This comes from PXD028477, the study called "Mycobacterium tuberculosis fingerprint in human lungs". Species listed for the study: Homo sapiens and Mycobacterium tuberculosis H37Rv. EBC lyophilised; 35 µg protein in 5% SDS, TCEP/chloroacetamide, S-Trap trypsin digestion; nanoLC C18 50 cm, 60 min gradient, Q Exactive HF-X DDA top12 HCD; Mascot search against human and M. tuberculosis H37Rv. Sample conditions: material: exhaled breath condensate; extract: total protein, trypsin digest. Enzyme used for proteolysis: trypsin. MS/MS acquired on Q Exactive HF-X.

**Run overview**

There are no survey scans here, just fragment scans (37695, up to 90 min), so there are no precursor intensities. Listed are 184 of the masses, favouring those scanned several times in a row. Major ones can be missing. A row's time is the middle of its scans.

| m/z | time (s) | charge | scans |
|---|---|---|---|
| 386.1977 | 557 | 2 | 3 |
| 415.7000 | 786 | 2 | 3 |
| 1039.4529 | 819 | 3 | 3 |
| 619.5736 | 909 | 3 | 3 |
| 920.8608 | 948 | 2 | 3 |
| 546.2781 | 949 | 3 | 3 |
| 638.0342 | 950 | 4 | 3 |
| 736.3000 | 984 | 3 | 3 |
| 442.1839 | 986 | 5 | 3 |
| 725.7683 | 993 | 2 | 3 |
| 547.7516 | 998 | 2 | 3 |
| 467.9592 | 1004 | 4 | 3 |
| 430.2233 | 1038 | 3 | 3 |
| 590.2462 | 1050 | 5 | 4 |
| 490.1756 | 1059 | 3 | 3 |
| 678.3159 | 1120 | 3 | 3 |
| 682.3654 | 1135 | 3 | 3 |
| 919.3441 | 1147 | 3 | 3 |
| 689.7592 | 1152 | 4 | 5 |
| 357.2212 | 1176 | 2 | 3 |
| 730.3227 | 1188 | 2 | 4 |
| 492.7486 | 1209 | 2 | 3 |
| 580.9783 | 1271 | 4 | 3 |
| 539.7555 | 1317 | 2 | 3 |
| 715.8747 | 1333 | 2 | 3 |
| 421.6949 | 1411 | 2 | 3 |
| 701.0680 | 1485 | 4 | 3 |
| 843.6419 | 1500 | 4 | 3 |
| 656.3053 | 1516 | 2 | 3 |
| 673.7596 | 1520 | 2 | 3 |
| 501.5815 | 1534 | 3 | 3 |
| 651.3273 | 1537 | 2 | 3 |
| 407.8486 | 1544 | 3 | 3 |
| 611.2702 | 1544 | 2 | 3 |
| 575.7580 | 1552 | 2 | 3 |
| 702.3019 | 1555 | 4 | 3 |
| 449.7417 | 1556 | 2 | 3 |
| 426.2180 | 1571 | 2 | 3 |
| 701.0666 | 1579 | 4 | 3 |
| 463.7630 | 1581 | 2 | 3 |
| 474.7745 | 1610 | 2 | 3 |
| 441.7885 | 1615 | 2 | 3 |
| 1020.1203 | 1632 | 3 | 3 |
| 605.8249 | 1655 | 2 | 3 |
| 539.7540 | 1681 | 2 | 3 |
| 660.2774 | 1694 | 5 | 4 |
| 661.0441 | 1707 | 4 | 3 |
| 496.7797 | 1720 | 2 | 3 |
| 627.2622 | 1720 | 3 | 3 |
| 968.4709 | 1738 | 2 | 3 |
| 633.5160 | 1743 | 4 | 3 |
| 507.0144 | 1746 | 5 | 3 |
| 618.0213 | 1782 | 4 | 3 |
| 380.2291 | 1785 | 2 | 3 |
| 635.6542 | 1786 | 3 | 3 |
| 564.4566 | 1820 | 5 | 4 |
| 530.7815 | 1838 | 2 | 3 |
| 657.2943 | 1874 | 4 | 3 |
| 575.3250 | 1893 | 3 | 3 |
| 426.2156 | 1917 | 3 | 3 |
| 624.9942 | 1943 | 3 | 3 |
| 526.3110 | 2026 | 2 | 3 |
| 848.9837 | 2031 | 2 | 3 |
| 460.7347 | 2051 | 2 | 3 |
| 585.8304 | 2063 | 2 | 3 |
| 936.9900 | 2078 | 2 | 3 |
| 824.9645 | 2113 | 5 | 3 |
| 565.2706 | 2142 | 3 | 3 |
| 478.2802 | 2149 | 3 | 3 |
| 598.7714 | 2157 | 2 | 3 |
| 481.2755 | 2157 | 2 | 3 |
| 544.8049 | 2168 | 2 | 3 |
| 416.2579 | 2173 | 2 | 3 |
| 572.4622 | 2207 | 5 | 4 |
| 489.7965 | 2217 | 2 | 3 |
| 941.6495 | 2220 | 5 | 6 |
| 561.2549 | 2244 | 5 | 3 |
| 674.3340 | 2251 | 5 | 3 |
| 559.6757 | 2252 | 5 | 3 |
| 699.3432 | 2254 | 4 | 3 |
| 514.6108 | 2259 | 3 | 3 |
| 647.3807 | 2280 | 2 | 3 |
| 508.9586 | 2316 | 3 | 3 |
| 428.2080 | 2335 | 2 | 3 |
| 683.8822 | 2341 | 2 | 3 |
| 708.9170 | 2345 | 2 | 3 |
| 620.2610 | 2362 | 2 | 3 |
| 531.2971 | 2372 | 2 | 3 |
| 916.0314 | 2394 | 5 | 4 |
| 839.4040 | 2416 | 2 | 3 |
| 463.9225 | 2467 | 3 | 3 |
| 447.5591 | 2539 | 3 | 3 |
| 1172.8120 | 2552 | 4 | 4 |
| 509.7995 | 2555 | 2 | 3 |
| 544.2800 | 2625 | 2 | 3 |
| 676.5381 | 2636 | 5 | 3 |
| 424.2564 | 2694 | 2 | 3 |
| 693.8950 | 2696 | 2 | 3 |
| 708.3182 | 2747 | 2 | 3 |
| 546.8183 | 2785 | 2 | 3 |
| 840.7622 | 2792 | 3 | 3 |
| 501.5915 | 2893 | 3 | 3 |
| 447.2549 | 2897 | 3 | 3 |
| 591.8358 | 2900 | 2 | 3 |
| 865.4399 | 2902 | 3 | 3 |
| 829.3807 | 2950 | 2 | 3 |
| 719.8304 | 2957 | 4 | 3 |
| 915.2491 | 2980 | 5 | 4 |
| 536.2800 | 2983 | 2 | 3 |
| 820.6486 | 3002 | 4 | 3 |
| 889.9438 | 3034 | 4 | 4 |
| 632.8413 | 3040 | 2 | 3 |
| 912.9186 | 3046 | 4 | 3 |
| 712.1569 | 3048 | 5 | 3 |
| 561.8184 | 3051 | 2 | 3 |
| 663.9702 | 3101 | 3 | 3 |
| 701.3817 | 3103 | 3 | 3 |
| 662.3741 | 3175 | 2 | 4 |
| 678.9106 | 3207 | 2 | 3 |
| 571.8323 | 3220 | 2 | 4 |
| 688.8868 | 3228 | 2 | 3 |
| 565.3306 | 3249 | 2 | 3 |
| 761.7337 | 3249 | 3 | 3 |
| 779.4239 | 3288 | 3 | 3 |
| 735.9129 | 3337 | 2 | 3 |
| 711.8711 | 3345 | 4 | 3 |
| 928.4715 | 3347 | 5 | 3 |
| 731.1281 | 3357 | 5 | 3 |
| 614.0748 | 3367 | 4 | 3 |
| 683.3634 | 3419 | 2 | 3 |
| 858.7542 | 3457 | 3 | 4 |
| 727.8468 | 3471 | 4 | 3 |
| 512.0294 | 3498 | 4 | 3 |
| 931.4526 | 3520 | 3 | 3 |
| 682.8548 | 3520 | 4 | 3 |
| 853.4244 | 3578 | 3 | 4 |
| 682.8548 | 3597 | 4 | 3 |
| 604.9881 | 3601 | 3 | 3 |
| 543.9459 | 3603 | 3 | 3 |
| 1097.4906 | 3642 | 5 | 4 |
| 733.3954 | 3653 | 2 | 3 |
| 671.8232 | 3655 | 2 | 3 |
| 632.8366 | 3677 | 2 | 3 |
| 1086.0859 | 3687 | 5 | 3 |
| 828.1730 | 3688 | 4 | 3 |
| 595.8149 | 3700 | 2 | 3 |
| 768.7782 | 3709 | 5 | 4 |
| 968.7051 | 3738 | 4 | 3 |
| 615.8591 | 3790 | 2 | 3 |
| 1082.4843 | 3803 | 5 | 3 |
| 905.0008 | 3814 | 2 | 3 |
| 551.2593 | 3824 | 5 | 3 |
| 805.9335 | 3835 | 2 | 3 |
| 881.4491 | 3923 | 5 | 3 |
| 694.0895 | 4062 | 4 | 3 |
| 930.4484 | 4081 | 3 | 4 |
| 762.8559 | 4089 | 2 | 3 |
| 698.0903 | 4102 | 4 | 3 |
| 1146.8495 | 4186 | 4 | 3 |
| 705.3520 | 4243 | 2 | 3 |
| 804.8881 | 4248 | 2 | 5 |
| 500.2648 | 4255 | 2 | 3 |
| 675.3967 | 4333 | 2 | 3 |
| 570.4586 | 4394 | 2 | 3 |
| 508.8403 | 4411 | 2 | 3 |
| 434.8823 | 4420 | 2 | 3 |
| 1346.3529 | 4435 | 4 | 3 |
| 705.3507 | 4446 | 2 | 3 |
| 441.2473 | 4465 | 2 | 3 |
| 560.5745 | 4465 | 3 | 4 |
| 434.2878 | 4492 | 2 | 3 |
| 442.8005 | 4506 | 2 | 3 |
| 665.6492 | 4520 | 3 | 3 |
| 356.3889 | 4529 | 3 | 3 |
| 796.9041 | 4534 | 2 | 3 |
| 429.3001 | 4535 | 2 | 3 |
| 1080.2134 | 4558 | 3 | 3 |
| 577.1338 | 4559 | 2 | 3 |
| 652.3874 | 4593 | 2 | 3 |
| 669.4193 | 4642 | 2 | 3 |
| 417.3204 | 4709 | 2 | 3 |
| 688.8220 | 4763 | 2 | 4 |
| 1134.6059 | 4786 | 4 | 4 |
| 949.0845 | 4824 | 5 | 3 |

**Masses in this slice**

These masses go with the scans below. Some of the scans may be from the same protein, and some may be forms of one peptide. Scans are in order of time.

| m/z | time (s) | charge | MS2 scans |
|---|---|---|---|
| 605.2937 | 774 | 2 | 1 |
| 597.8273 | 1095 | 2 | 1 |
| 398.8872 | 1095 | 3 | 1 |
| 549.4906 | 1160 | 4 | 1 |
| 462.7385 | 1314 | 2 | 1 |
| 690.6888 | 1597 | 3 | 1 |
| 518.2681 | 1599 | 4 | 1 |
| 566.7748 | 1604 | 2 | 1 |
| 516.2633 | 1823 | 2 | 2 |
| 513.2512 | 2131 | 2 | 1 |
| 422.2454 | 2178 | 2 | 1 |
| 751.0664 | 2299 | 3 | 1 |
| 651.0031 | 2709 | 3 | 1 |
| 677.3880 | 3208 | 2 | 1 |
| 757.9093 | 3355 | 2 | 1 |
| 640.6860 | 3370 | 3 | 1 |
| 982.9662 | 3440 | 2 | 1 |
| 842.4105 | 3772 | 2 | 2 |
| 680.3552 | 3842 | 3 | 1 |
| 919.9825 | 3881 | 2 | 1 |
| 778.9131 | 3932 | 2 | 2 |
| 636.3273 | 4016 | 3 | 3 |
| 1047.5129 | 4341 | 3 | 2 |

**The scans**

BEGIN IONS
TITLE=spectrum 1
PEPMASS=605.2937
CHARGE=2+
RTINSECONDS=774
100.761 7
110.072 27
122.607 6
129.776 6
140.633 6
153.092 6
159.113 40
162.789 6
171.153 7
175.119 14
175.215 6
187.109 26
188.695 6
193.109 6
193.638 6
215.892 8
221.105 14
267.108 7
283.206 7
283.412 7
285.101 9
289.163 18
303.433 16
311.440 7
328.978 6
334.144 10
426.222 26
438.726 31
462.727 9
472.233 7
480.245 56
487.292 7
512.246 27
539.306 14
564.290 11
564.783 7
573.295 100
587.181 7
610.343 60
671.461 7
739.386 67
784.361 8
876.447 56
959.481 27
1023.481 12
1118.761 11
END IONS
Explained peaks:
y1 175.12
y2 289.16
y3 426.22
y4 539.31
y5 610.34
y6 739.39
y7 876.45
y7 2+ 438.73
y8 1023.48
y8 2+ 512.25
b2 187.11
b3 334.14
b7 784.36
y8-CH4SO 959.48
y8-CH4SO 2+ 480.25
a2 159.11
prec-CH4SO 2+ 573.30
HE internal 267.11
M[Oxidation]H internal 285.10
immonium H 110.07
Assignment: SVM[Oxidation]HEALHNR
How sure: 0.99
Source protein: Immunoglobulin heavy constant gamma 3 (IGHG3, P01860)

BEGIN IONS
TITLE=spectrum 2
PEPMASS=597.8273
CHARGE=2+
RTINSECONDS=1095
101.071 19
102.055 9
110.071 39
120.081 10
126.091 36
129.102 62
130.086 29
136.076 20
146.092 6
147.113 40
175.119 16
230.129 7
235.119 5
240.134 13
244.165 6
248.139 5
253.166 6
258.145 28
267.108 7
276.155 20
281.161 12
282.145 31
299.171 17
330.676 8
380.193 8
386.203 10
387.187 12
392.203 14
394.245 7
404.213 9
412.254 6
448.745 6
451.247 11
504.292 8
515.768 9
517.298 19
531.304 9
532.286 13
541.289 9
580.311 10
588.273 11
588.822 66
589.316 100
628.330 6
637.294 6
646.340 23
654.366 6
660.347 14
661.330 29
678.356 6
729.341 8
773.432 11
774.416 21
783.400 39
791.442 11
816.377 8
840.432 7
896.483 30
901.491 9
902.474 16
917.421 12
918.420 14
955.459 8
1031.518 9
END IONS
Explained peaks:
y1 147.11
y2 276.16
y3 404.21
y4 517.30
y5 646.34
y6 783.40
y6 2+ 392.20
y7 896.48
y7 2+ 448.75
b2 299.17
b3 412.25
b5 678.36
b6 791.44
y1-H2O 129.10
y1-NH3 130.09
y2-H2O 258.15
y3-H2O 386.20
y3-NH3 387.19
y5-H2O 628.33
b2-H2O 281.16
b2-NH3 282.15
b3-H2O 394.25
b4-H2O 531.30
b4-NH3 532.29
b5-H2O 660.35
b5-NH3 661.33
b5-H2O 2+ 330.68
b6-H2O 773.43
b6-NH3 774.42
b7-H2O 901.49
b7-NH3 902.47
b7-H2O 2+ 451.25
b8-NH3 1031.52
b8-H2O 2+ 515.77
a1 101.07
prec-H2O 2+ 588.82
prec-NH3 2+ 589.32
HE internal 267.11
LHE internal 380.19
immonium E 102.06
immonium H 110.07
immonium K(ac)-NH3 126.09
Assignment: QK[Acetyl]LHELQEK
How sure: 0.90
Source protein: Apolipoprotein A-I (APOA1, P02647)

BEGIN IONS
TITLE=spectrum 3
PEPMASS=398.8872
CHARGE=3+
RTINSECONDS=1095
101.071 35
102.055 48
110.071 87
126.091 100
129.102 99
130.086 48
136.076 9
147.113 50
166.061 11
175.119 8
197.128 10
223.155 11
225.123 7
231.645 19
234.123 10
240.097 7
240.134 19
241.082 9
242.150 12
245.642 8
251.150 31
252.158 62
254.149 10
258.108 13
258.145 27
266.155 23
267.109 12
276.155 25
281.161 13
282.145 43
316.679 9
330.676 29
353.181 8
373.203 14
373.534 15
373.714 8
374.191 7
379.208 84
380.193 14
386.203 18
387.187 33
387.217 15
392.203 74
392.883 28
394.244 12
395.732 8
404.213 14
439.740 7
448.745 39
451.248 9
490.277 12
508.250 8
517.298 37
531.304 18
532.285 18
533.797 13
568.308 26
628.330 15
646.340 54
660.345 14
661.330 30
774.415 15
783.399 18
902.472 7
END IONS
The same neutral mass as scan 2, in a different charge state and at about the same time. Shared peaks include scan 2's y1, y2, y3, y4, y5, y6, y6 2+ and y7 2+.
Explained peaks:
y1 147.11
y2 276.16
y3 404.21
y4 517.30
y5 646.34
y6 783.40
y6 2+ 392.20
y7 2+ 448.75
y8 2+ 533.80
y1-H2O 129.10
y1-NH3 130.09
y2-H2O 258.15
y3-H2O 386.20
y3-NH3 387.19
y5-H2O 628.33
y7-H2O 2+ 439.74
b2-H2O 281.16
b2-NH3 282.15
b3-H2O 394.24
b4-H2O 531.30
b4-NH3 532.29
b4-H2O 2+ 266.16
b5-H2O 660.35
b5-NH3 661.33
b5-H2O 2+ 330.68
b6-NH3 774.42
b6-H2O 2+ 387.22
b7-NH3 902.47
b7-H2O 2+ 451.25
a1 101.07
prec-H2O 3+ 392.88
LH-CO internal 223.16
QE-H2O internal 240.10
LQ internal 242.15
LH internal 251.15
QE internal 258.11
HE internal 267.11
LHE internal 380.19
HELQ internal 508.25
immonium E 102.06
immonium H 110.07
immonium K(ac)-NH3 126.09
Assignment: QK[Acetyl]LHELQEK
How sure: 0.90
Source protein: Apolipoprotein A-I (APOA1, P02647)

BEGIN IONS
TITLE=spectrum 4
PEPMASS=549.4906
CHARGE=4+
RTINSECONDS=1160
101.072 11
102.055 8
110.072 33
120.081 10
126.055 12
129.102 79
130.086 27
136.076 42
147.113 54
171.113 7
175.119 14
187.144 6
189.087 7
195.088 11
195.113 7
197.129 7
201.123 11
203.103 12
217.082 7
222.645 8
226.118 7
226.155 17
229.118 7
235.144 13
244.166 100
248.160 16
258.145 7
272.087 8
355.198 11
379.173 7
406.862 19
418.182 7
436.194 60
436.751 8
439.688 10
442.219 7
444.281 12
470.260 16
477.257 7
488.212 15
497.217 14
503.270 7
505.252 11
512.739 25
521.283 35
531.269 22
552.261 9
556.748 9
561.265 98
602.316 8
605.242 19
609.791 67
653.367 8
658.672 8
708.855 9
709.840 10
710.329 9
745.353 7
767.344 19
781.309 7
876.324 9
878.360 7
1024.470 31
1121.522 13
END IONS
Explained peaks:
y1 147.11
y2 248.16
y4 505.25
y8 1024.47
y8 2+ 512.74
y9 1121.52
y9 2+ 561.27
b1 171.11
b3 418.18
y1-H2O 129.10
y1-NH3 130.09
y4-NH3 488.21
y9-H2O 2+ 552.26
y12-H2O 2+ 767.34
immonium E 102.06
immonium Y 136.08
Assignment: [Carbamidomethyl]-LC[Carbamidomethyl]SEPC[Carbamidomethyl]NRPPC[Carbamidomethyl]YVPC[Carbamidomethyl]TK
How sure: 0.40
Source protein: NFX1-type zinc finger-containing protein 1 (ZNFX1, Q9P2E3), if the peptide is right

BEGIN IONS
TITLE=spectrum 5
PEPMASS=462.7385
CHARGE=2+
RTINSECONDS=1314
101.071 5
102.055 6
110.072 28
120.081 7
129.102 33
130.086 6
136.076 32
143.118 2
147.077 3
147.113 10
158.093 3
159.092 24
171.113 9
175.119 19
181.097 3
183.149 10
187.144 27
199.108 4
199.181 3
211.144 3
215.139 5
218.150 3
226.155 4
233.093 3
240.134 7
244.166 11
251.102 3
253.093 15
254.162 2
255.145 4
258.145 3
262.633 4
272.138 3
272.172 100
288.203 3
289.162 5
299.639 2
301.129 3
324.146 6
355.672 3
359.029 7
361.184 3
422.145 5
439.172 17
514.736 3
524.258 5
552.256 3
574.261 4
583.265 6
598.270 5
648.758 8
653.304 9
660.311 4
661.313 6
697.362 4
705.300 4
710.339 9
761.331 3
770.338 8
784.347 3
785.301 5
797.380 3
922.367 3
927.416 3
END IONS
Explained peaks:
y1 175.12
y2 272.17
y4 524.26
y4 2+ 262.63
y5 710.34
y5 2+ 355.67
b2 215.14
b5 653.30
y1-NH3 158.09
y2-H2O 254.16
y2-NH3 255.15
a2 187.14
HD internal 253.09
WH internal 324.15
WHD internal 439.17
LWHD internal 552.26
immonium H 110.07
immonium W 159.09
Assignment: TLWHDPR
How sure: 0.85
Source protein: Thrombospondin-1 (THBS1, P07996) (or a close relative)

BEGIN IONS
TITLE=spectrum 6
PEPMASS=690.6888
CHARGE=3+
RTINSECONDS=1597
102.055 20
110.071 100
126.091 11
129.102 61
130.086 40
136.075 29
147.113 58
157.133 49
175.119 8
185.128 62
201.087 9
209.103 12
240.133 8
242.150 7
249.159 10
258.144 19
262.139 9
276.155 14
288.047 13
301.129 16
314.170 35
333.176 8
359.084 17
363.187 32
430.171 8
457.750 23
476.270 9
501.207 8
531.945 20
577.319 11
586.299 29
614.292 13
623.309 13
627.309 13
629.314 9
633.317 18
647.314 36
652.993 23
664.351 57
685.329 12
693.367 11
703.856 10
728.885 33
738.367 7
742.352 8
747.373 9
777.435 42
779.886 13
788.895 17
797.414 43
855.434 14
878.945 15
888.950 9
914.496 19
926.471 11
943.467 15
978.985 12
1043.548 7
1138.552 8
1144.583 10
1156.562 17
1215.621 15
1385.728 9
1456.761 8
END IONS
Explained peaks:
y1 147.11
y2 276.16
y3 363.19
y4 476.27
y5 577.32
y6 664.35
y7 777.44
y8 914.50
y8 2+ 457.75
y10 1144.58
y11 1215.62
y12 1385.73
y12 2+ 693.37
y13 1456.76
y13 2+ 728.89
y14 2+ 797.41
y15 2+ 878.95
y16 2+ 943.47
y16 3+ 629.31
y17 2+ 978.99
y17 3+ 652.99
b2 185.13
b3 314.17
b5 614.29
b6 685.33
b7 855.43
b8 926.47
b10 1156.56
b11 2+ 647.31
b12 2+ 703.86
b13 2+ 747.37
y1-H2O 129.10
y1-NH3 130.09
y2-H2O 258.14
b10-H2O 1138.55
b13-H2O 2+ 738.37
b14-H2O 2+ 788.90
b16-H2O 2+ 888.95
a2 157.13
a5 586.30
AE internal 201.09
HA internal 209.10
AK[Acetyl] internal 242.15
YH internal 301.13
EYH internal 430.17
AEYH internal 501.21
immonium E 102.06
immonium H 110.07
immonium K(ac)-NH3 126.09
immonium Y 136.08
Assignment: LAEYHAK[Acetyl]ATEHLSTLSEK
How sure: 0.90
Source protein: Apolipoprotein A-I (APOA1, P02647)

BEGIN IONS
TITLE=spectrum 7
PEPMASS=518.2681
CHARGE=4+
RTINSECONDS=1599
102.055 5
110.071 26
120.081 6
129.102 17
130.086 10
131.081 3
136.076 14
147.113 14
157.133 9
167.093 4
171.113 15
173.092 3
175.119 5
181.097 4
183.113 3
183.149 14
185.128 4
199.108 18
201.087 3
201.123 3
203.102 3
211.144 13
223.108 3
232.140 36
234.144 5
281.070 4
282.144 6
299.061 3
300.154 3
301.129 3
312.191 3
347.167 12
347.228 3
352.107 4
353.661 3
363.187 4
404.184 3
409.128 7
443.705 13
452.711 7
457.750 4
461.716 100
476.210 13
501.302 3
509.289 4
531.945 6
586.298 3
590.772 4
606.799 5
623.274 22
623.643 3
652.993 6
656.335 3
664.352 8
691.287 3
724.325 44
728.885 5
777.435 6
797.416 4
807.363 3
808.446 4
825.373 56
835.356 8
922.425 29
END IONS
The same neutral mass as scan 6, in a different charge state and at about the same time. The peaks in common include scan 6's y1, y3, y6, y7, y8 2+, y13 2+, y14 2+ and y17 3+.
Explained peaks:
y1 147.11
y3 363.19
y6 664.35
y7 777.44
y8 2+ 457.75
y13 2+ 728.89
y14 2+ 797.42
y14 3+ 531.95
y15 3+ 586.30
y17 3+ 652.99
b2 185.13
y1-H2O 129.10
y1-NH3 130.09
y3-H2O 2+ 173.09
a2 157.13
immonium E 102.06
immonium H 110.07
immonium Y 136.08
Assignment: LAEYHAK[Acetyl]ATEHLSTLSEK
How sure: 0.70
Source protein: Apolipoprotein A-I (APOA1, P02647), if the peptide is right

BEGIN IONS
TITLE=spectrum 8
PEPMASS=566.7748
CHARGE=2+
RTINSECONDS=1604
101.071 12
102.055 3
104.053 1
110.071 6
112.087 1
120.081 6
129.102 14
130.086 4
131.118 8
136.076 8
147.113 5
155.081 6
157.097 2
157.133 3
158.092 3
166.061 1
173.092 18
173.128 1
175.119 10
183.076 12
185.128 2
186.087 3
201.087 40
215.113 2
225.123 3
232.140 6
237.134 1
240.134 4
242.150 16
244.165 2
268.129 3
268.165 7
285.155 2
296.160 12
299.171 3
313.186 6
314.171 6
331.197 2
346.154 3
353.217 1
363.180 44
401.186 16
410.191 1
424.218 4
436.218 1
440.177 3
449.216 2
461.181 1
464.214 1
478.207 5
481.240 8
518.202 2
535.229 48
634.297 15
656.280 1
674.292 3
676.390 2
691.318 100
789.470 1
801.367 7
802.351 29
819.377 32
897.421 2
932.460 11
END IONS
Explained peaks:
y1 175.12
y2 232.14
y3 363.18
y4 478.21
y5 535.23
y6 634.30
y7 691.32
y8 819.38
y8 2+ 410.19
y9 932.46
b2 201.09
b3 314.17
y1-NH3 158.09
y2-NH3 215.11
y3-NH3 346.15
y4-NH3 461.18
y5-NH3 518.20
y7-NH3 674.29
y8-H2O 801.37
y8-NH3 802.35
y8-H2O 2+ 401.19
b2-H2O 183.08
b3-H2O 296.16
b4-H2O 424.22
b5-H2O 481.24
a1 102.06
a2 173.09
GV-CO internal 129.10
GV internal 157.10
AL-CO internal 157.13
AL internal 185.13
QG internal 186.09
LQ internal 242.15
QGV internal 285.16
LQG internal 299.17
ALQ internal 313.19
immonium Q 101.07
immonium M 104.05
immonium R-NH3 112.09
Assignment: EALQGVGDMGR
How sure: 0.99
Source protein: Serum amyloid A-4 protein (SAA4, P35542)

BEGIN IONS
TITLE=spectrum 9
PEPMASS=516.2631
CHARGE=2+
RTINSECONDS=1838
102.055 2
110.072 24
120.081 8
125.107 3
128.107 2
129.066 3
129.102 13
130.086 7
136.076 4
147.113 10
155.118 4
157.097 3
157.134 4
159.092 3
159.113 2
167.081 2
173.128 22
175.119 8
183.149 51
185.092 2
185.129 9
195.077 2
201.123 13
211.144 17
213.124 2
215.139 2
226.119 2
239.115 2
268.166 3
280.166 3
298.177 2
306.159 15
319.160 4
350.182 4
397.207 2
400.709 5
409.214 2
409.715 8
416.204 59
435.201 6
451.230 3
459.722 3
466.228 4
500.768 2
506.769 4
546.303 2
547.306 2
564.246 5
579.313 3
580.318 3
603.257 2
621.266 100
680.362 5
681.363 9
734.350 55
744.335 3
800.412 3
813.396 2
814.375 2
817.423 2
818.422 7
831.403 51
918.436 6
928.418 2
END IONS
Explained peaks:
y1 175.12
y2 306.16
y3 435.20
y4 564.25
y5 621.27
y6 734.35
y7 831.40
y7 2+ 416.20
y8 918.44
y8 2+ 459.72
b2 201.12
b3 298.18
y5-H2O 603.26
y7-H2O 813.40
y7-NH3 814.38
b3-H2O 280.17
b6-H2O 579.31
a2 173.13
SP-CO internal 157.10
SP-H2O internal 167.08
PL-CO internal 183.15
SP internal 185.09
PL internal 211.14
PLG internal 268.17
PLGE internal 397.21
immonium E 102.06
Assignment: LSPLGEEMR
How sure: 0.99
Source protein: Apolipoprotein A-I (APOA1, P02647)

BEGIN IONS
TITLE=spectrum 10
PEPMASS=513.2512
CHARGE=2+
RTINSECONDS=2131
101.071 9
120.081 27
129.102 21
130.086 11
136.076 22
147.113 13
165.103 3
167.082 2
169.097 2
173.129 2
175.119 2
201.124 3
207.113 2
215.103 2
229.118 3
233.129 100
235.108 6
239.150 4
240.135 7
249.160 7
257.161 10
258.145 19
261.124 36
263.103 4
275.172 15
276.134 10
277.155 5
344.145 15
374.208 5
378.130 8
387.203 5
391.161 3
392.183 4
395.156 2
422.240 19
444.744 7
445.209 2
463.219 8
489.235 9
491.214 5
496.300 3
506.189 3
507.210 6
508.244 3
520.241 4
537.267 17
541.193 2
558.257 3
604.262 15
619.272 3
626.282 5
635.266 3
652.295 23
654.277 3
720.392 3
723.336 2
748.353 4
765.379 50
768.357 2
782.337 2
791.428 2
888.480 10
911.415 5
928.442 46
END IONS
Explained peaks:
y1 147.11
y2 275.17
y3 422.24
y4 537.27
y5 652.30
y6 765.38
y7 928.44
b2 261.12
b3 374.21
b4 489.24
b5 604.26
y1-H2O 129.10
y1-NH3 130.09
y2-H2O 257.16
y2-NH3 258.15
y4-NH3 520.24
y5-NH3 635.27
y6-NH3 748.35
y7-NH3 911.42
a2 233.13
LD-CO internal 201.12
LD internal 229.12
DF-CO internal 235.11
YL-CO internal 249.16
DF internal 263.10
FQ internal 276.13
YL internal 277.16
LDD internal 344.15
DDF internal 378.13
DFQ internal 391.16
YLD internal 392.18
LDDF internal 491.21
DDFQ internal 506.19
YLDD internal 507.21
immonium Q 101.07
immonium F 120.08
immonium Y 136.08
Assignment: PYLDDFQK
How sure: 0.99
Source protein: Apolipoprotein A-I (APOA1, P02647)

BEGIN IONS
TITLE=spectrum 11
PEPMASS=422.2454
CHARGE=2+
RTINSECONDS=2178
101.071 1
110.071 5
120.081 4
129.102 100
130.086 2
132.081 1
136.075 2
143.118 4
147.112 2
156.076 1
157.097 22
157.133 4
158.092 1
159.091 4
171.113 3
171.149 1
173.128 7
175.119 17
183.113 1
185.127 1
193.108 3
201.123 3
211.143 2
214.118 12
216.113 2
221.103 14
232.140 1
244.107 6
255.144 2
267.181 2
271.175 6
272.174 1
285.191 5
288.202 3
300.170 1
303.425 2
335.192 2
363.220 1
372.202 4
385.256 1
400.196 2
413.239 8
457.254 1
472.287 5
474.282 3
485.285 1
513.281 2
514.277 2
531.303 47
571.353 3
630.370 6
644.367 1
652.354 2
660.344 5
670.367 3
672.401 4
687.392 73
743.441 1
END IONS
Explained peaks:
y1 175.12
y2 288.20
y3 474.28
y4 531.30
y5 630.37
y6 687.39
b2 157.10
b3 214.12
y1-NH3 158.09
y2-NH3 271.18
y3-NH3 457.25
y4-NH3 514.28
y6-NH3 670.37
a2 129.10
prec-H2O 2+ 413.24
GW-CO internal 216.11
GW internal 244.11
WI-CO internal 272.17
WI internal 300.17
GVGW internal 400.20
immonium W 159.09
Assignment: GVGVGWIR
How sure: 0.95
Close rivals: GVGVGWLR [0.05]
Source protein: Immunoglobulin heavy variable 2-5 (IGHV2-5, P01817)

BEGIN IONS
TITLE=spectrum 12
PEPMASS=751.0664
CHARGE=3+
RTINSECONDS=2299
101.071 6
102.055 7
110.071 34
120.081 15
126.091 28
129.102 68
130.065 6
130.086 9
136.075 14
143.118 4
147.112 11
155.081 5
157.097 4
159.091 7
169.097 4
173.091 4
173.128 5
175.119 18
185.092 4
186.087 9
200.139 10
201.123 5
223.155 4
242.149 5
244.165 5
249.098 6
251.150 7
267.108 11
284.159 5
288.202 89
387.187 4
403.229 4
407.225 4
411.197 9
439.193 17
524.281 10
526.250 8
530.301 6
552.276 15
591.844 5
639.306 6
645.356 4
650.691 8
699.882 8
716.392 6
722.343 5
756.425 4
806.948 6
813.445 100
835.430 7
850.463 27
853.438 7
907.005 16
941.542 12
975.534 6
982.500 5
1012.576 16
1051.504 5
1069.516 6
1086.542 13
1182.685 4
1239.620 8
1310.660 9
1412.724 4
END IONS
Explained peaks:
y1 175.12
y2 288.20
y3 403.23
y5 645.36
y6 716.39
y7 813.45
y7 2+ 407.23
y8 941.54
y9 1012.58
y10 1182.69
y10 2+ 591.84
y12 2+ 699.88
y13 2+ 756.43
y14 2+ 806.95
y15 2+ 850.46
y16 2+ 907.01
y17 2+ 975.53
y17 3+ 650.69
b2 173.09
b4 439.19
b5 552.28
b6 639.31
b8 853.44
b10 1069.52
b11 1239.62
b12 1310.66
b18 2+ 982.50
b2-H2O 155.08
b7-H2O 722.34
b8-H2O 835.43
b10-H2O 1051.50
b10-H2O 2+ 526.25
a4 411.20
a5 524.28
PA internal 169.10
LS-CO internal 173.13
AK internal 200.14
LS internal 201.12
HL-CO internal 223.16
K[Acetyl]A internal 242.15
EH-H2O internal 249.10
HL internal 251.15
EH internal 267.11
SEK[Acetyl] internal 387.19
immonium E 102.06
immonium H 110.07
immonium K(ac)-NH3 126.09
immonium K(ac) 143.12
Assignment: ATEHLSTLSEK[Acetyl]AKPALEDLR
How sure: 0.90
Source protein: Apolipoprotein A-I (APOA1, P02647)

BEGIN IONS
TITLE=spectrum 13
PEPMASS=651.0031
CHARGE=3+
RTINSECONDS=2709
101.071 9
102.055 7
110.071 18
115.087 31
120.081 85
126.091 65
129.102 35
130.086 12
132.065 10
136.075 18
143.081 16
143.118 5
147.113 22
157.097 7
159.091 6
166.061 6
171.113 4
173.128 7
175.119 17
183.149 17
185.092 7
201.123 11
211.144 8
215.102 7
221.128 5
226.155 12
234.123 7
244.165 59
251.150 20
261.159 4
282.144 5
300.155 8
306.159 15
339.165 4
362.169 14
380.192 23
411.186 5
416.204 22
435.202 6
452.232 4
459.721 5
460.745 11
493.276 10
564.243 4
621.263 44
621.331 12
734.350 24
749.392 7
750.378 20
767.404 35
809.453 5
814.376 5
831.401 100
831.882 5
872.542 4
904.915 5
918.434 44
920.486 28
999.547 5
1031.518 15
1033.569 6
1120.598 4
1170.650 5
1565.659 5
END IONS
Relative to scan 9, the neutral mass is about 919.48 Da heavier. Recurring here: that scan's y3, y4, y5, y6, y7, y7 2+, y8 and y8 2+. Shifted by that mass: that scan's b2 to 1120.60 (b9 here).
Explained peaks:
y1 175.12
y2 306.16
y3 435.20
y4 564.24
y5 621.26
y6 734.35
y7 831.40
y7 2+ 416.20
y8 918.43
y8 2+ 459.72
y9 1031.52
b2 251.15
b3 380.19
b4 493.28
b5 621.33
b6 750.38
b7 920.49
b7 2+ 460.75
b8 1033.57
b9 1120.60
y7-NH3 814.38
b7-NH3 2+ 452.23
SP-CO internal 157.10
LG internal 171.11
LS-CO internal 173.13
PL-CO internal 183.15
SP internal 185.09
LS internal 201.12
PL internal 211.14
EK[Acetyl]-H2O internal 282.14
EK[Acetyl] internal 300.16
immonium Q 101.07
immonium E 102.06
immonium H 110.07
immonium K(ac)-NH3 126.09
immonium K(ac) 143.12
Assignment: LHELQEK[Acetyl]LSPLGEEMR
How sure: 0.90
Source protein: Apolipoprotein A-I (APOA1, P02647)

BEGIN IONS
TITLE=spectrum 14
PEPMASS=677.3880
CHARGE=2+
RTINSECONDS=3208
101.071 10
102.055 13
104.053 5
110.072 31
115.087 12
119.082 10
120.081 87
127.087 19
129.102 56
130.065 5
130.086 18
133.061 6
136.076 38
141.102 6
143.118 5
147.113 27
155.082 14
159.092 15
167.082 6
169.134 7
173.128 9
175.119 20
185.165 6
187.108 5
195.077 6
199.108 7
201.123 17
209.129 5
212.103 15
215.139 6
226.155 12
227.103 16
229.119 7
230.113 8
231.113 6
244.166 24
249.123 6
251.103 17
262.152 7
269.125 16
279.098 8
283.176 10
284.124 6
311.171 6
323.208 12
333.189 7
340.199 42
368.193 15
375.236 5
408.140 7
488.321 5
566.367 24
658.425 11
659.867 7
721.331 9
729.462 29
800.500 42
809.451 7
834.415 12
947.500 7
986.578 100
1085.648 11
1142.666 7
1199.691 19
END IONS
Explained peaks:
y1 175.12
y2 262.15
y3 375.24
y4 488.32
y5 658.43
y6 729.46
y7 800.50
y8 986.58
y9 1085.65
y10 1142.67
y11 1199.69
b2 155.08
b3 212.10
b4 269.13
b5 368.19
a2 127.09
a5 340.20
PGGV internal 311.17
immonium K(ac) 143.12
immonium W 159.09
Assignment: GPGGVWAAK[Acetyl]LISR
How sure: 0.90
Source protein: Serum amyloid A-4 protein (SAA4, P35542)

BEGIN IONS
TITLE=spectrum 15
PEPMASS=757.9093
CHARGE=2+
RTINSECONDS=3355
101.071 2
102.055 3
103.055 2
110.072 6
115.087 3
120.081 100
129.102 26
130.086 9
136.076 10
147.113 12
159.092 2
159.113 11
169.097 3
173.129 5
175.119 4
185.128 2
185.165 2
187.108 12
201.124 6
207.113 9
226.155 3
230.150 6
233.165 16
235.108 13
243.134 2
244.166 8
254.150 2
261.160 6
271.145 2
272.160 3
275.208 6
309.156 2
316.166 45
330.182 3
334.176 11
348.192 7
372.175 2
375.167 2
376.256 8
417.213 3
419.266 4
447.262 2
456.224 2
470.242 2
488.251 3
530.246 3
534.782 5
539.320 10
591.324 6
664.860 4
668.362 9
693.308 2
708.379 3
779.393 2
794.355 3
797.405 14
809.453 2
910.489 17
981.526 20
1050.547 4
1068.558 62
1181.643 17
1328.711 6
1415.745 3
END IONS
Explained peaks:
y1 147.11
y2 275.21
y3 376.26
y4 539.32
y5 668.36
y6 797.41
y7 910.49
y8 981.53
y9 1068.56
y9 2+ 534.78
y10 1181.64
y10 2+ 591.32
y11 1328.71
y11 2+ 664.86
y12 1415.75
y12 2+ 708.38
b2 187.11
b3 334.18
b4 447.26
y1-H2O 129.10
y1-NH3 130.09
y6-H2O 779.39
y9-H2O 1050.55
b2-H2O 169.10
b3-H2O 316.17
a2 159.11
a4 419.27
LS-CO internal 173.13
AL internal 185.13
LS internal 201.12
SF-CO internal 207.11
TK internal 230.15
FL-CO internal 233.17
SF internal 235.11
LE internal 243.13
LSA-H2O internal 254.15
FL internal 261.16
LSA internal 272.16
SFL-H2O internal 330.18
SFL internal 348.19
LEE internal 372.18
immonium E 102.06
immonium F 120.08
immonium Y 136.08
Assignment: VSFLSALEEYTKK
How sure: 0.99
Source protein: Apolipoprotein A-I (APOA1, P02647)

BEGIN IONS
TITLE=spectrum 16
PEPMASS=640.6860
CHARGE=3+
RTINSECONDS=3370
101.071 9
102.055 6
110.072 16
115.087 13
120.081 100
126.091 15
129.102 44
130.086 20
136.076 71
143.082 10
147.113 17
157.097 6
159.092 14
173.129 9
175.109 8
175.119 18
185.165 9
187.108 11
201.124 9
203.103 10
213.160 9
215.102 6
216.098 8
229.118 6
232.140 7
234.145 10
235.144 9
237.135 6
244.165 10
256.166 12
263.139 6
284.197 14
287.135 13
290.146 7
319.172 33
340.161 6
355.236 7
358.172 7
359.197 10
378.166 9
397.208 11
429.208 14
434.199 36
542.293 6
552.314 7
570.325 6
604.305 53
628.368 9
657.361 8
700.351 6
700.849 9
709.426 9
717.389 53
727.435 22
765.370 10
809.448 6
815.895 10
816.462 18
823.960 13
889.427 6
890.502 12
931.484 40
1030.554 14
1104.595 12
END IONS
Explained peaks:
y1 175.12
y2 232.14
y3 319.17
y4 434.20
y5 604.31
y6 717.39
y6 2+ 359.20
y7 816.46
y8 931.48
y9 1030.55
b6 628.37
b7 727.44
b8 890.50
b10 1104.60
b7-H2O 709.43
TV-CO internal 173.13
VL-CO internal 185.17
VD-CO internal 187.11
TV internal 201.12
VL internal 213.16
VD internal 215.10
DL internal 229.12
VY-CO internal 235.14
VY internal 263.14
LK[Acetyl] internal 284.20
YVD internal 378.17
immonium K(ac)-NH3 126.09
immonium Y 136.08
Assignment: VKDLATVYVDVLK[Acetyl]DSGR
How sure: 0.90
Source protein: Apolipoprotein A-I (APOA1, P02647)

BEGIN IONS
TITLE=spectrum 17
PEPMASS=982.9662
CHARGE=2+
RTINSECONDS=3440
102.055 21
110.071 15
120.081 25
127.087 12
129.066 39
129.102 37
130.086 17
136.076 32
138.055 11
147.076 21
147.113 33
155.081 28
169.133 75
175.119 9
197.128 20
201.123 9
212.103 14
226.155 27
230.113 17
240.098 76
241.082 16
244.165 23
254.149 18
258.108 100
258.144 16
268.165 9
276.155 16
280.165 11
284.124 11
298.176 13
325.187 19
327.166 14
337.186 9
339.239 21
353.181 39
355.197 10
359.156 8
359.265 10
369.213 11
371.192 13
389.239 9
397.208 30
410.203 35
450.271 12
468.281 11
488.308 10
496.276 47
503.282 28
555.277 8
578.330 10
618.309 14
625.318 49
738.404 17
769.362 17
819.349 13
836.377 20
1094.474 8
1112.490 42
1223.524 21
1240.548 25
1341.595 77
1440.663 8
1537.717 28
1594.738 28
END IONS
Explained peaks:
y1 147.11
y2 276.16
y3 389.24
y4 503.28
y5 618.31
y6 836.38
y8 1112.49
y9 1240.55
y10 1341.60
y11 1440.66
y12 1537.72
y12 2+ 769.36
y13 1594.74
b2 258.11
b3 371.19
y1-H2O 129.10
y1-NH3 130.09
y2-H2O 258.14
y6-NH3 819.35
y8-H2O 1094.47
y9-NH3 1223.52
b2-H2O 240.10
b2-NH3 241.08
b3-H2O 353.18
b4-H2O 410.20
a1 102.06
a2 230.11
GP-CO internal 127.09
GP internal 155.08
PV-CO internal 169.13
PV internal 197.13
VT internal 201.12
GPV internal 254.15
LGP internal 268.17
PVT-H2O internal 280.17
PVT internal 298.18
GPVT internal 355.20
TQE internal 359.16
PVTQE internal 555.28
immonium F 120.08
Assignment: EQLGPVTQEFW[Dioxidation]DNLEK
How sure: 0.90
Source protein: Apolipoprotein A-I (APOA1, P02647)

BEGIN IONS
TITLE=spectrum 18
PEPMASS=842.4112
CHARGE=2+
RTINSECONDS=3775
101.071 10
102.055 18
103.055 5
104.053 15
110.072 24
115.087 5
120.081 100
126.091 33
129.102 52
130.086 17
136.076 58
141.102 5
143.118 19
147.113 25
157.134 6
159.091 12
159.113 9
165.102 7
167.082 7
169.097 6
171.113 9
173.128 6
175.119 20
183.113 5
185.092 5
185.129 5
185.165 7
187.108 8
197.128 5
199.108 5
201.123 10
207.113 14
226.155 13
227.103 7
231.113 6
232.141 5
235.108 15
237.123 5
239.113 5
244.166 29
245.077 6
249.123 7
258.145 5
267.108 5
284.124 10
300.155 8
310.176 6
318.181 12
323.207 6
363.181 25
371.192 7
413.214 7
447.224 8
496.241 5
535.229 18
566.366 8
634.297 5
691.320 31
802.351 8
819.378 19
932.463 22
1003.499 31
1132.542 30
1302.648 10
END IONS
Relative to scan 8, this peptide measures about 551.27 Da heavier. The peaks in common include scan 8's y1, y2, y3, y5, y6, y7, y8 and y9.
Explained peaks:
y1 175.12
y2 232.14
y3 363.18
y5 535.23
y6 634.30
y7 691.32
y8 819.38
y9 932.46
y10 1003.50
y11 1132.54
y12 1302.65
b2 235.11
y8-NH3 802.35
a2 207.11
K[Acetyl]EA internal 371.19
FK[Acetyl]E internal 447.22
immonium Q 101.07
immonium E 102.06
immonium M 104.05
immonium F 120.08
immonium K(ac)-NH3 126.09
immonium K(ac) 143.12
Assignment: SFFK[Acetyl]EALQGVGDMGR
How sure: 0.90
Source protein: Serum amyloid A-4 protein (SAA4, P35542)

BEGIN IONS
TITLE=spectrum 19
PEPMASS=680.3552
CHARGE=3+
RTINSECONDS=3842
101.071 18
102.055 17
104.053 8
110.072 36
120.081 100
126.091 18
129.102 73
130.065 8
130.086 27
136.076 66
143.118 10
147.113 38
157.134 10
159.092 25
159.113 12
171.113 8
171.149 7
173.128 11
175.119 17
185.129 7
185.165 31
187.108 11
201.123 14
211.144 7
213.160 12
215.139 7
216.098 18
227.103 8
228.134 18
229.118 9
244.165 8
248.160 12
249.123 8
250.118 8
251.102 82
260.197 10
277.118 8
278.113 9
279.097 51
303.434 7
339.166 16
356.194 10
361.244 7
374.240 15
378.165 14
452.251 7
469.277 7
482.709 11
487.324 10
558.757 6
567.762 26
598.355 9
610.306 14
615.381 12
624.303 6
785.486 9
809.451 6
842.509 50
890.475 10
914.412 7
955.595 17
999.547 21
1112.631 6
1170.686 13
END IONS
Explained peaks:
y1 147.11
y2 260.20
y3 374.24
y4 487.32
y4 2+ 244.17
y5 615.38
y6 785.49
y7 842.51
y8 955.60
y11 1170.69
b2 279.10
b3 378.17
y1-H2O 129.10
y1-NH3 130.09
y5-NH3 598.36
a2 251.10
AL-CO internal 157.13
VS-CO internal 159.11
LG internal 171.11
AL internal 185.13
VS internal 187.11
SQ internal 216.10
GK[Acetyl] internal 228.13
FE-CO internal 249.12
FE internal 277.12
GK[Acetyl]Q internal 356.19
LGK[Acetyl]Q internal 469.28
immonium Q 101.07
immonium E 102.06
immonium F 120.08
immonium K(ac)-NH3 126.09
immonium Y 136.08
immonium K(ac) 143.12
Assignment: DYVSQFEGSALGK[Acetyl]QLNLK
How sure: 0.90
Source protein: Apolipoprotein A-I (APOA1, P02647)

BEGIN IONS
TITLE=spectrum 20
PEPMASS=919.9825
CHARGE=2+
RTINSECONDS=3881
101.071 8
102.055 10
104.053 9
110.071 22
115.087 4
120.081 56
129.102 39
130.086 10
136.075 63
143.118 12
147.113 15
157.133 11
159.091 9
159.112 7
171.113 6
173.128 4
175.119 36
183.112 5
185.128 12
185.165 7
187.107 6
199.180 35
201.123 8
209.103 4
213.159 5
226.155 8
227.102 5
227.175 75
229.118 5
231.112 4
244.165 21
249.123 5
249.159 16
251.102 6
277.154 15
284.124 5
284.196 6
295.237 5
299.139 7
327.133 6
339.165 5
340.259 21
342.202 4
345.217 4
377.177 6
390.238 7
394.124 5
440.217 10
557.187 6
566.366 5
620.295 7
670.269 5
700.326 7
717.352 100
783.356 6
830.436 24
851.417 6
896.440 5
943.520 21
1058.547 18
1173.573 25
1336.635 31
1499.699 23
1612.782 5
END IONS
Explained peaks:
y1 175.12
y3 377.18
y6 620.30
y7 717.35
y8 830.44
y9 943.52
y10 1058.55
y11 1173.57
y12 1336.64
y13 1499.70
y14 1612.78
b2 227.18
b3 340.26
b7 896.44
y7-NH3 700.33
a2 199.18
VS-CO internal 159.11
VS internal 187.11
DL-CO internal 201.12
DL internal 229.12
IY-CO internal 249.16
IY internal 277.15
YY-CO internal 299.14
YY internal 327.13
DLL internal 342.20
LIY internal 390.24
YDD internal 394.12
IYY internal 440.22
YYDD internal 557.19
immonium Y 136.08
Assignment: LLIYYDDLLPSGVSDR
How sure: 0.99
Source protein: Immunoglobulin lambda variable 1-36 (IGLV1-36, A0A0B4J1U3)

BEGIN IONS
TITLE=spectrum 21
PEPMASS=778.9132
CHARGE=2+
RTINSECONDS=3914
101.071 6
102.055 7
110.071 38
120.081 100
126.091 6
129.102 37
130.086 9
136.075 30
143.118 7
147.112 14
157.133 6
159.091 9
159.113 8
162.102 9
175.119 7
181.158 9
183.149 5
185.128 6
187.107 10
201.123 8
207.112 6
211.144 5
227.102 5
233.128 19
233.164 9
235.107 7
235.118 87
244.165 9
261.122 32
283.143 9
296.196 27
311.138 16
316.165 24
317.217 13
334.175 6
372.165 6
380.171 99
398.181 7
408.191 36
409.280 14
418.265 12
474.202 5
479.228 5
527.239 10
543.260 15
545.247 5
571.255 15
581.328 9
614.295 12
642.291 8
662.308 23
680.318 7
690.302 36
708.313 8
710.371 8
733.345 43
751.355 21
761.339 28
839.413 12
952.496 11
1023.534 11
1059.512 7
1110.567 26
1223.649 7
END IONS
Compared with scan 15, this peptide measures about 42.01 Da heavier. Recurring here: that scan's b2, b3 and y1. Shifted by that mass: that scan's y2 to 317.22, y3 to 418.27, y4 to 581.33, y5 to 710.37, y6 to 839.41.
Explained peaks:
y1 147.11
y2 317.22
y3 418.27
y4 581.33
y5 710.37
y6 839.41
y7 952.50
y8 1023.53
y9 1110.57
y10 1223.65
b2 187.11
b3 334.18
y1-H2O 129.10
y1-NH3 130.09
b3-H2O 316.17
a2 159.11
immonium E 102.06
immonium F 120.08
immonium K(ac)-NH3 126.09
immonium Y 136.08
immonium K(ac) 143.12
Assignment: VSFLSALEEYTK[Acetyl]K
How sure: 0.90
Source protein: Apolipoprotein A-I (APOA1, P02647)

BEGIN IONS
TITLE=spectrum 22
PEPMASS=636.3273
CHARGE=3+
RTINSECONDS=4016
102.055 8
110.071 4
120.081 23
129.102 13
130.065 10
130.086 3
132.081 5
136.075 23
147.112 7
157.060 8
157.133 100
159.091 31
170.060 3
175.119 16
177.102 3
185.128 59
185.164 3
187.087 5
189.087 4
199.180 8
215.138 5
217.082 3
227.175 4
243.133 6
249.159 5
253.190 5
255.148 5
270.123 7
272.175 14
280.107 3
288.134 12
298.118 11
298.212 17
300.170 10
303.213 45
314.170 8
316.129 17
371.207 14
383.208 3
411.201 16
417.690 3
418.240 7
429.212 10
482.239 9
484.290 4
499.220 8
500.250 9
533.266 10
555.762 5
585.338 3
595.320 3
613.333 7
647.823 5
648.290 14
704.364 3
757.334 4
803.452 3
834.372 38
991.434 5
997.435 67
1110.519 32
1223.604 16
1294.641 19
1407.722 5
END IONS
Explained peaks:
y1 175.12
y2 303.21
y3 418.24
y4 533.27
y5 648.29
y6 834.37
y6 2+ 417.69
y7 997.44
y7 2+ 499.22
y8 1110.52
y8 2+ 555.76
y9 1223.60
y10 1294.64
y10 2+ 647.82
y11 1407.72
y11 2+ 704.36
b2 185.13
b3 314.17
b4 500.25
b5 613.33
b4-H2O 482.24
b5-H2O 595.32
a2 157.13
a5 585.34
LI-CO internal 199.18
LE-CO internal 215.14
LI internal 227.18
LE internal 243.13
WL-CO internal 272.18
EW-CO internal 288.13
EW-H2O internal 298.12
LAL internal 298.21
WL internal 300.17
EW internal 316.13
WLA internal 371.21
LEW-H2O internal 411.20
LEW internal 429.21
WLAL internal 484.29
immonium E 102.06
immonium Y 136.08
immonium W 159.09
Assignment: ALEWLALIYWDDDKR
How sure: 0.99
Source protein: Immunoglobulin heavy variable 2-5 (IGHV2-5, P01817)

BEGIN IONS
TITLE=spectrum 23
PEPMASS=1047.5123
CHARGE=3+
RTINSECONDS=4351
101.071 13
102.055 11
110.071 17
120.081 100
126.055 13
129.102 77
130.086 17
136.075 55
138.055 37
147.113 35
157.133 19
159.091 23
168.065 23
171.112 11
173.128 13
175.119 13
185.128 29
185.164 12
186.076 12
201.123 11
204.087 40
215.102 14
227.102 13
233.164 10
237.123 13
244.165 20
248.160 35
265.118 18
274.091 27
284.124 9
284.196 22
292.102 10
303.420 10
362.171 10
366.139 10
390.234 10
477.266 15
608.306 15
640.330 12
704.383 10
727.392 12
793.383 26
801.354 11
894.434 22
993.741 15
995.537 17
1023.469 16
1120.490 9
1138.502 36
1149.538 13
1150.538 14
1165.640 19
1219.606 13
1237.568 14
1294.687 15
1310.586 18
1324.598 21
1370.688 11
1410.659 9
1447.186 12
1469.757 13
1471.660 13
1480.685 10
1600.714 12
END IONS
Explained peaks:
y1 147.11
y4 390.23
y5 477.27
y6 608.31
y8 793.38
y9 894.43
y10 1023.47
y11 1138.50
y12 1237.57
y13 1324.60
y14 1471.66
y15 1600.71
b6 640.33
b12 1370.69
b13 1469.76
y1-H2O 129.10
y1-NH3 130.09
y2-NH3 201.12
y11-H2O 1120.49
b2-NH3 227.10
PEG internal 284.12
IVA internal 284.20
immonium Q 101.07
immonium E 102.06
immonium F 120.08
Assignment: KDPEGLFLQDNIVAEFSVDETGQMSATAK
How sure: 0.90
Source protein: Retinol-binding protein 4 (RBP4, P02753)

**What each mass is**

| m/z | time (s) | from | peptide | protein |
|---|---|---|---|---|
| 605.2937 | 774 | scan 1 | SVM[Oxidation]HEALHNR | IGHG3 |
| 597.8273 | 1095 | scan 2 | QK[Acetyl]LHELQEK | APOA1 |
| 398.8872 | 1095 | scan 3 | QK[Acetyl]LHELQEK | APOA1 |
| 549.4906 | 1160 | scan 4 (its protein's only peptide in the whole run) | [Carbamidomethyl]-LC[Carbamidomethyl]SEPC[Carbamidomethyl]NRPPC[Carbamidomethyl]YVPC[Carbamidomethyl]TK (only a guess) | ZNFX1, if the peptide is right (rests on one peptide) |
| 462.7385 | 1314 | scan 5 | TLWHDPR | THBS1 (or a close relative) |
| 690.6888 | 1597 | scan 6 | LAEYHAK[Acetyl]ATEHLSTLSEK | APOA1 |
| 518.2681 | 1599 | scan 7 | LAEYHAK[Acetyl]ATEHLSTLSEK (uncertain) | APOA1, if the peptide is right |
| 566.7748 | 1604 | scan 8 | EALQGVGDMGR | SAA4 |
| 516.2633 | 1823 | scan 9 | LSPLGEEMR | APOA1 |
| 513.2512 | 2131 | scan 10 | PYLDDFQK | APOA1 |
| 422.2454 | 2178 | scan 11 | GVGVGWIR | IGHV2-5 |
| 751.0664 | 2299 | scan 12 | ATEHLSTLSEK[Acetyl]AKPALEDLR | APOA1 |
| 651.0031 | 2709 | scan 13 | LHELQEK[Acetyl]LSPLGEEMR | APOA1 |
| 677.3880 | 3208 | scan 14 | GPGGVWAAK[Acetyl]LISR | SAA4 |
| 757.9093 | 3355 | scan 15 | VSFLSALEEYTKK | APOA1 |
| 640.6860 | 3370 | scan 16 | VKDLATVYVDVLK[Acetyl]DSGR | APOA1 |
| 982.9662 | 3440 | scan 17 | EQLGPVTQEFW[Dioxidation]DNLEK | APOA1 |
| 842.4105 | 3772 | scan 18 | SFFK[Acetyl]EALQGVGDMGR | SAA4 |
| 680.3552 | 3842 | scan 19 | DYVSQFEGSALGK[Acetyl]QLNLK | APOA1 |
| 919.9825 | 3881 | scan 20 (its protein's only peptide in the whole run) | LLIYYDDLLPSGVSDR | IGLV1-36 (rests on one peptide) |
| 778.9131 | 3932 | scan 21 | VSFLSALEEYTK[Acetyl]K | APOA1 |
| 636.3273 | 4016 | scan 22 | ALEWLALIYWDDDKR | IGHV2-5 |
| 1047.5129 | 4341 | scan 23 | KDPEGLFLQDNIVAEFSVDETGQMSATAK | RBP4 |

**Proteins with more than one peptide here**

- Scans 2, 3, 6, 9, 10, 12, 13, 15, 16, 17, 19 and 21: 10 peptides of Apolipoprotein A-I (APOA1, P02647). These scans cover residues 35-69, 86-101, 123-130, 156-173, 213-239 and 251-263 of its 267 residues. Scan 7 may belong here too.
- Scans 8, 14 and 18: 3 peptides of Serum amyloid A-4 protein (SAA4, P35542). These scans cover residues 23-37 and 66-78 of its 130 residues.
- Scans 11 and 22: 2 peptides of Immunoglobulin heavy variable 2-5 (IGHV2-5, P01817). These scans cover residues 52-59 and 65-79 of its 119 residues.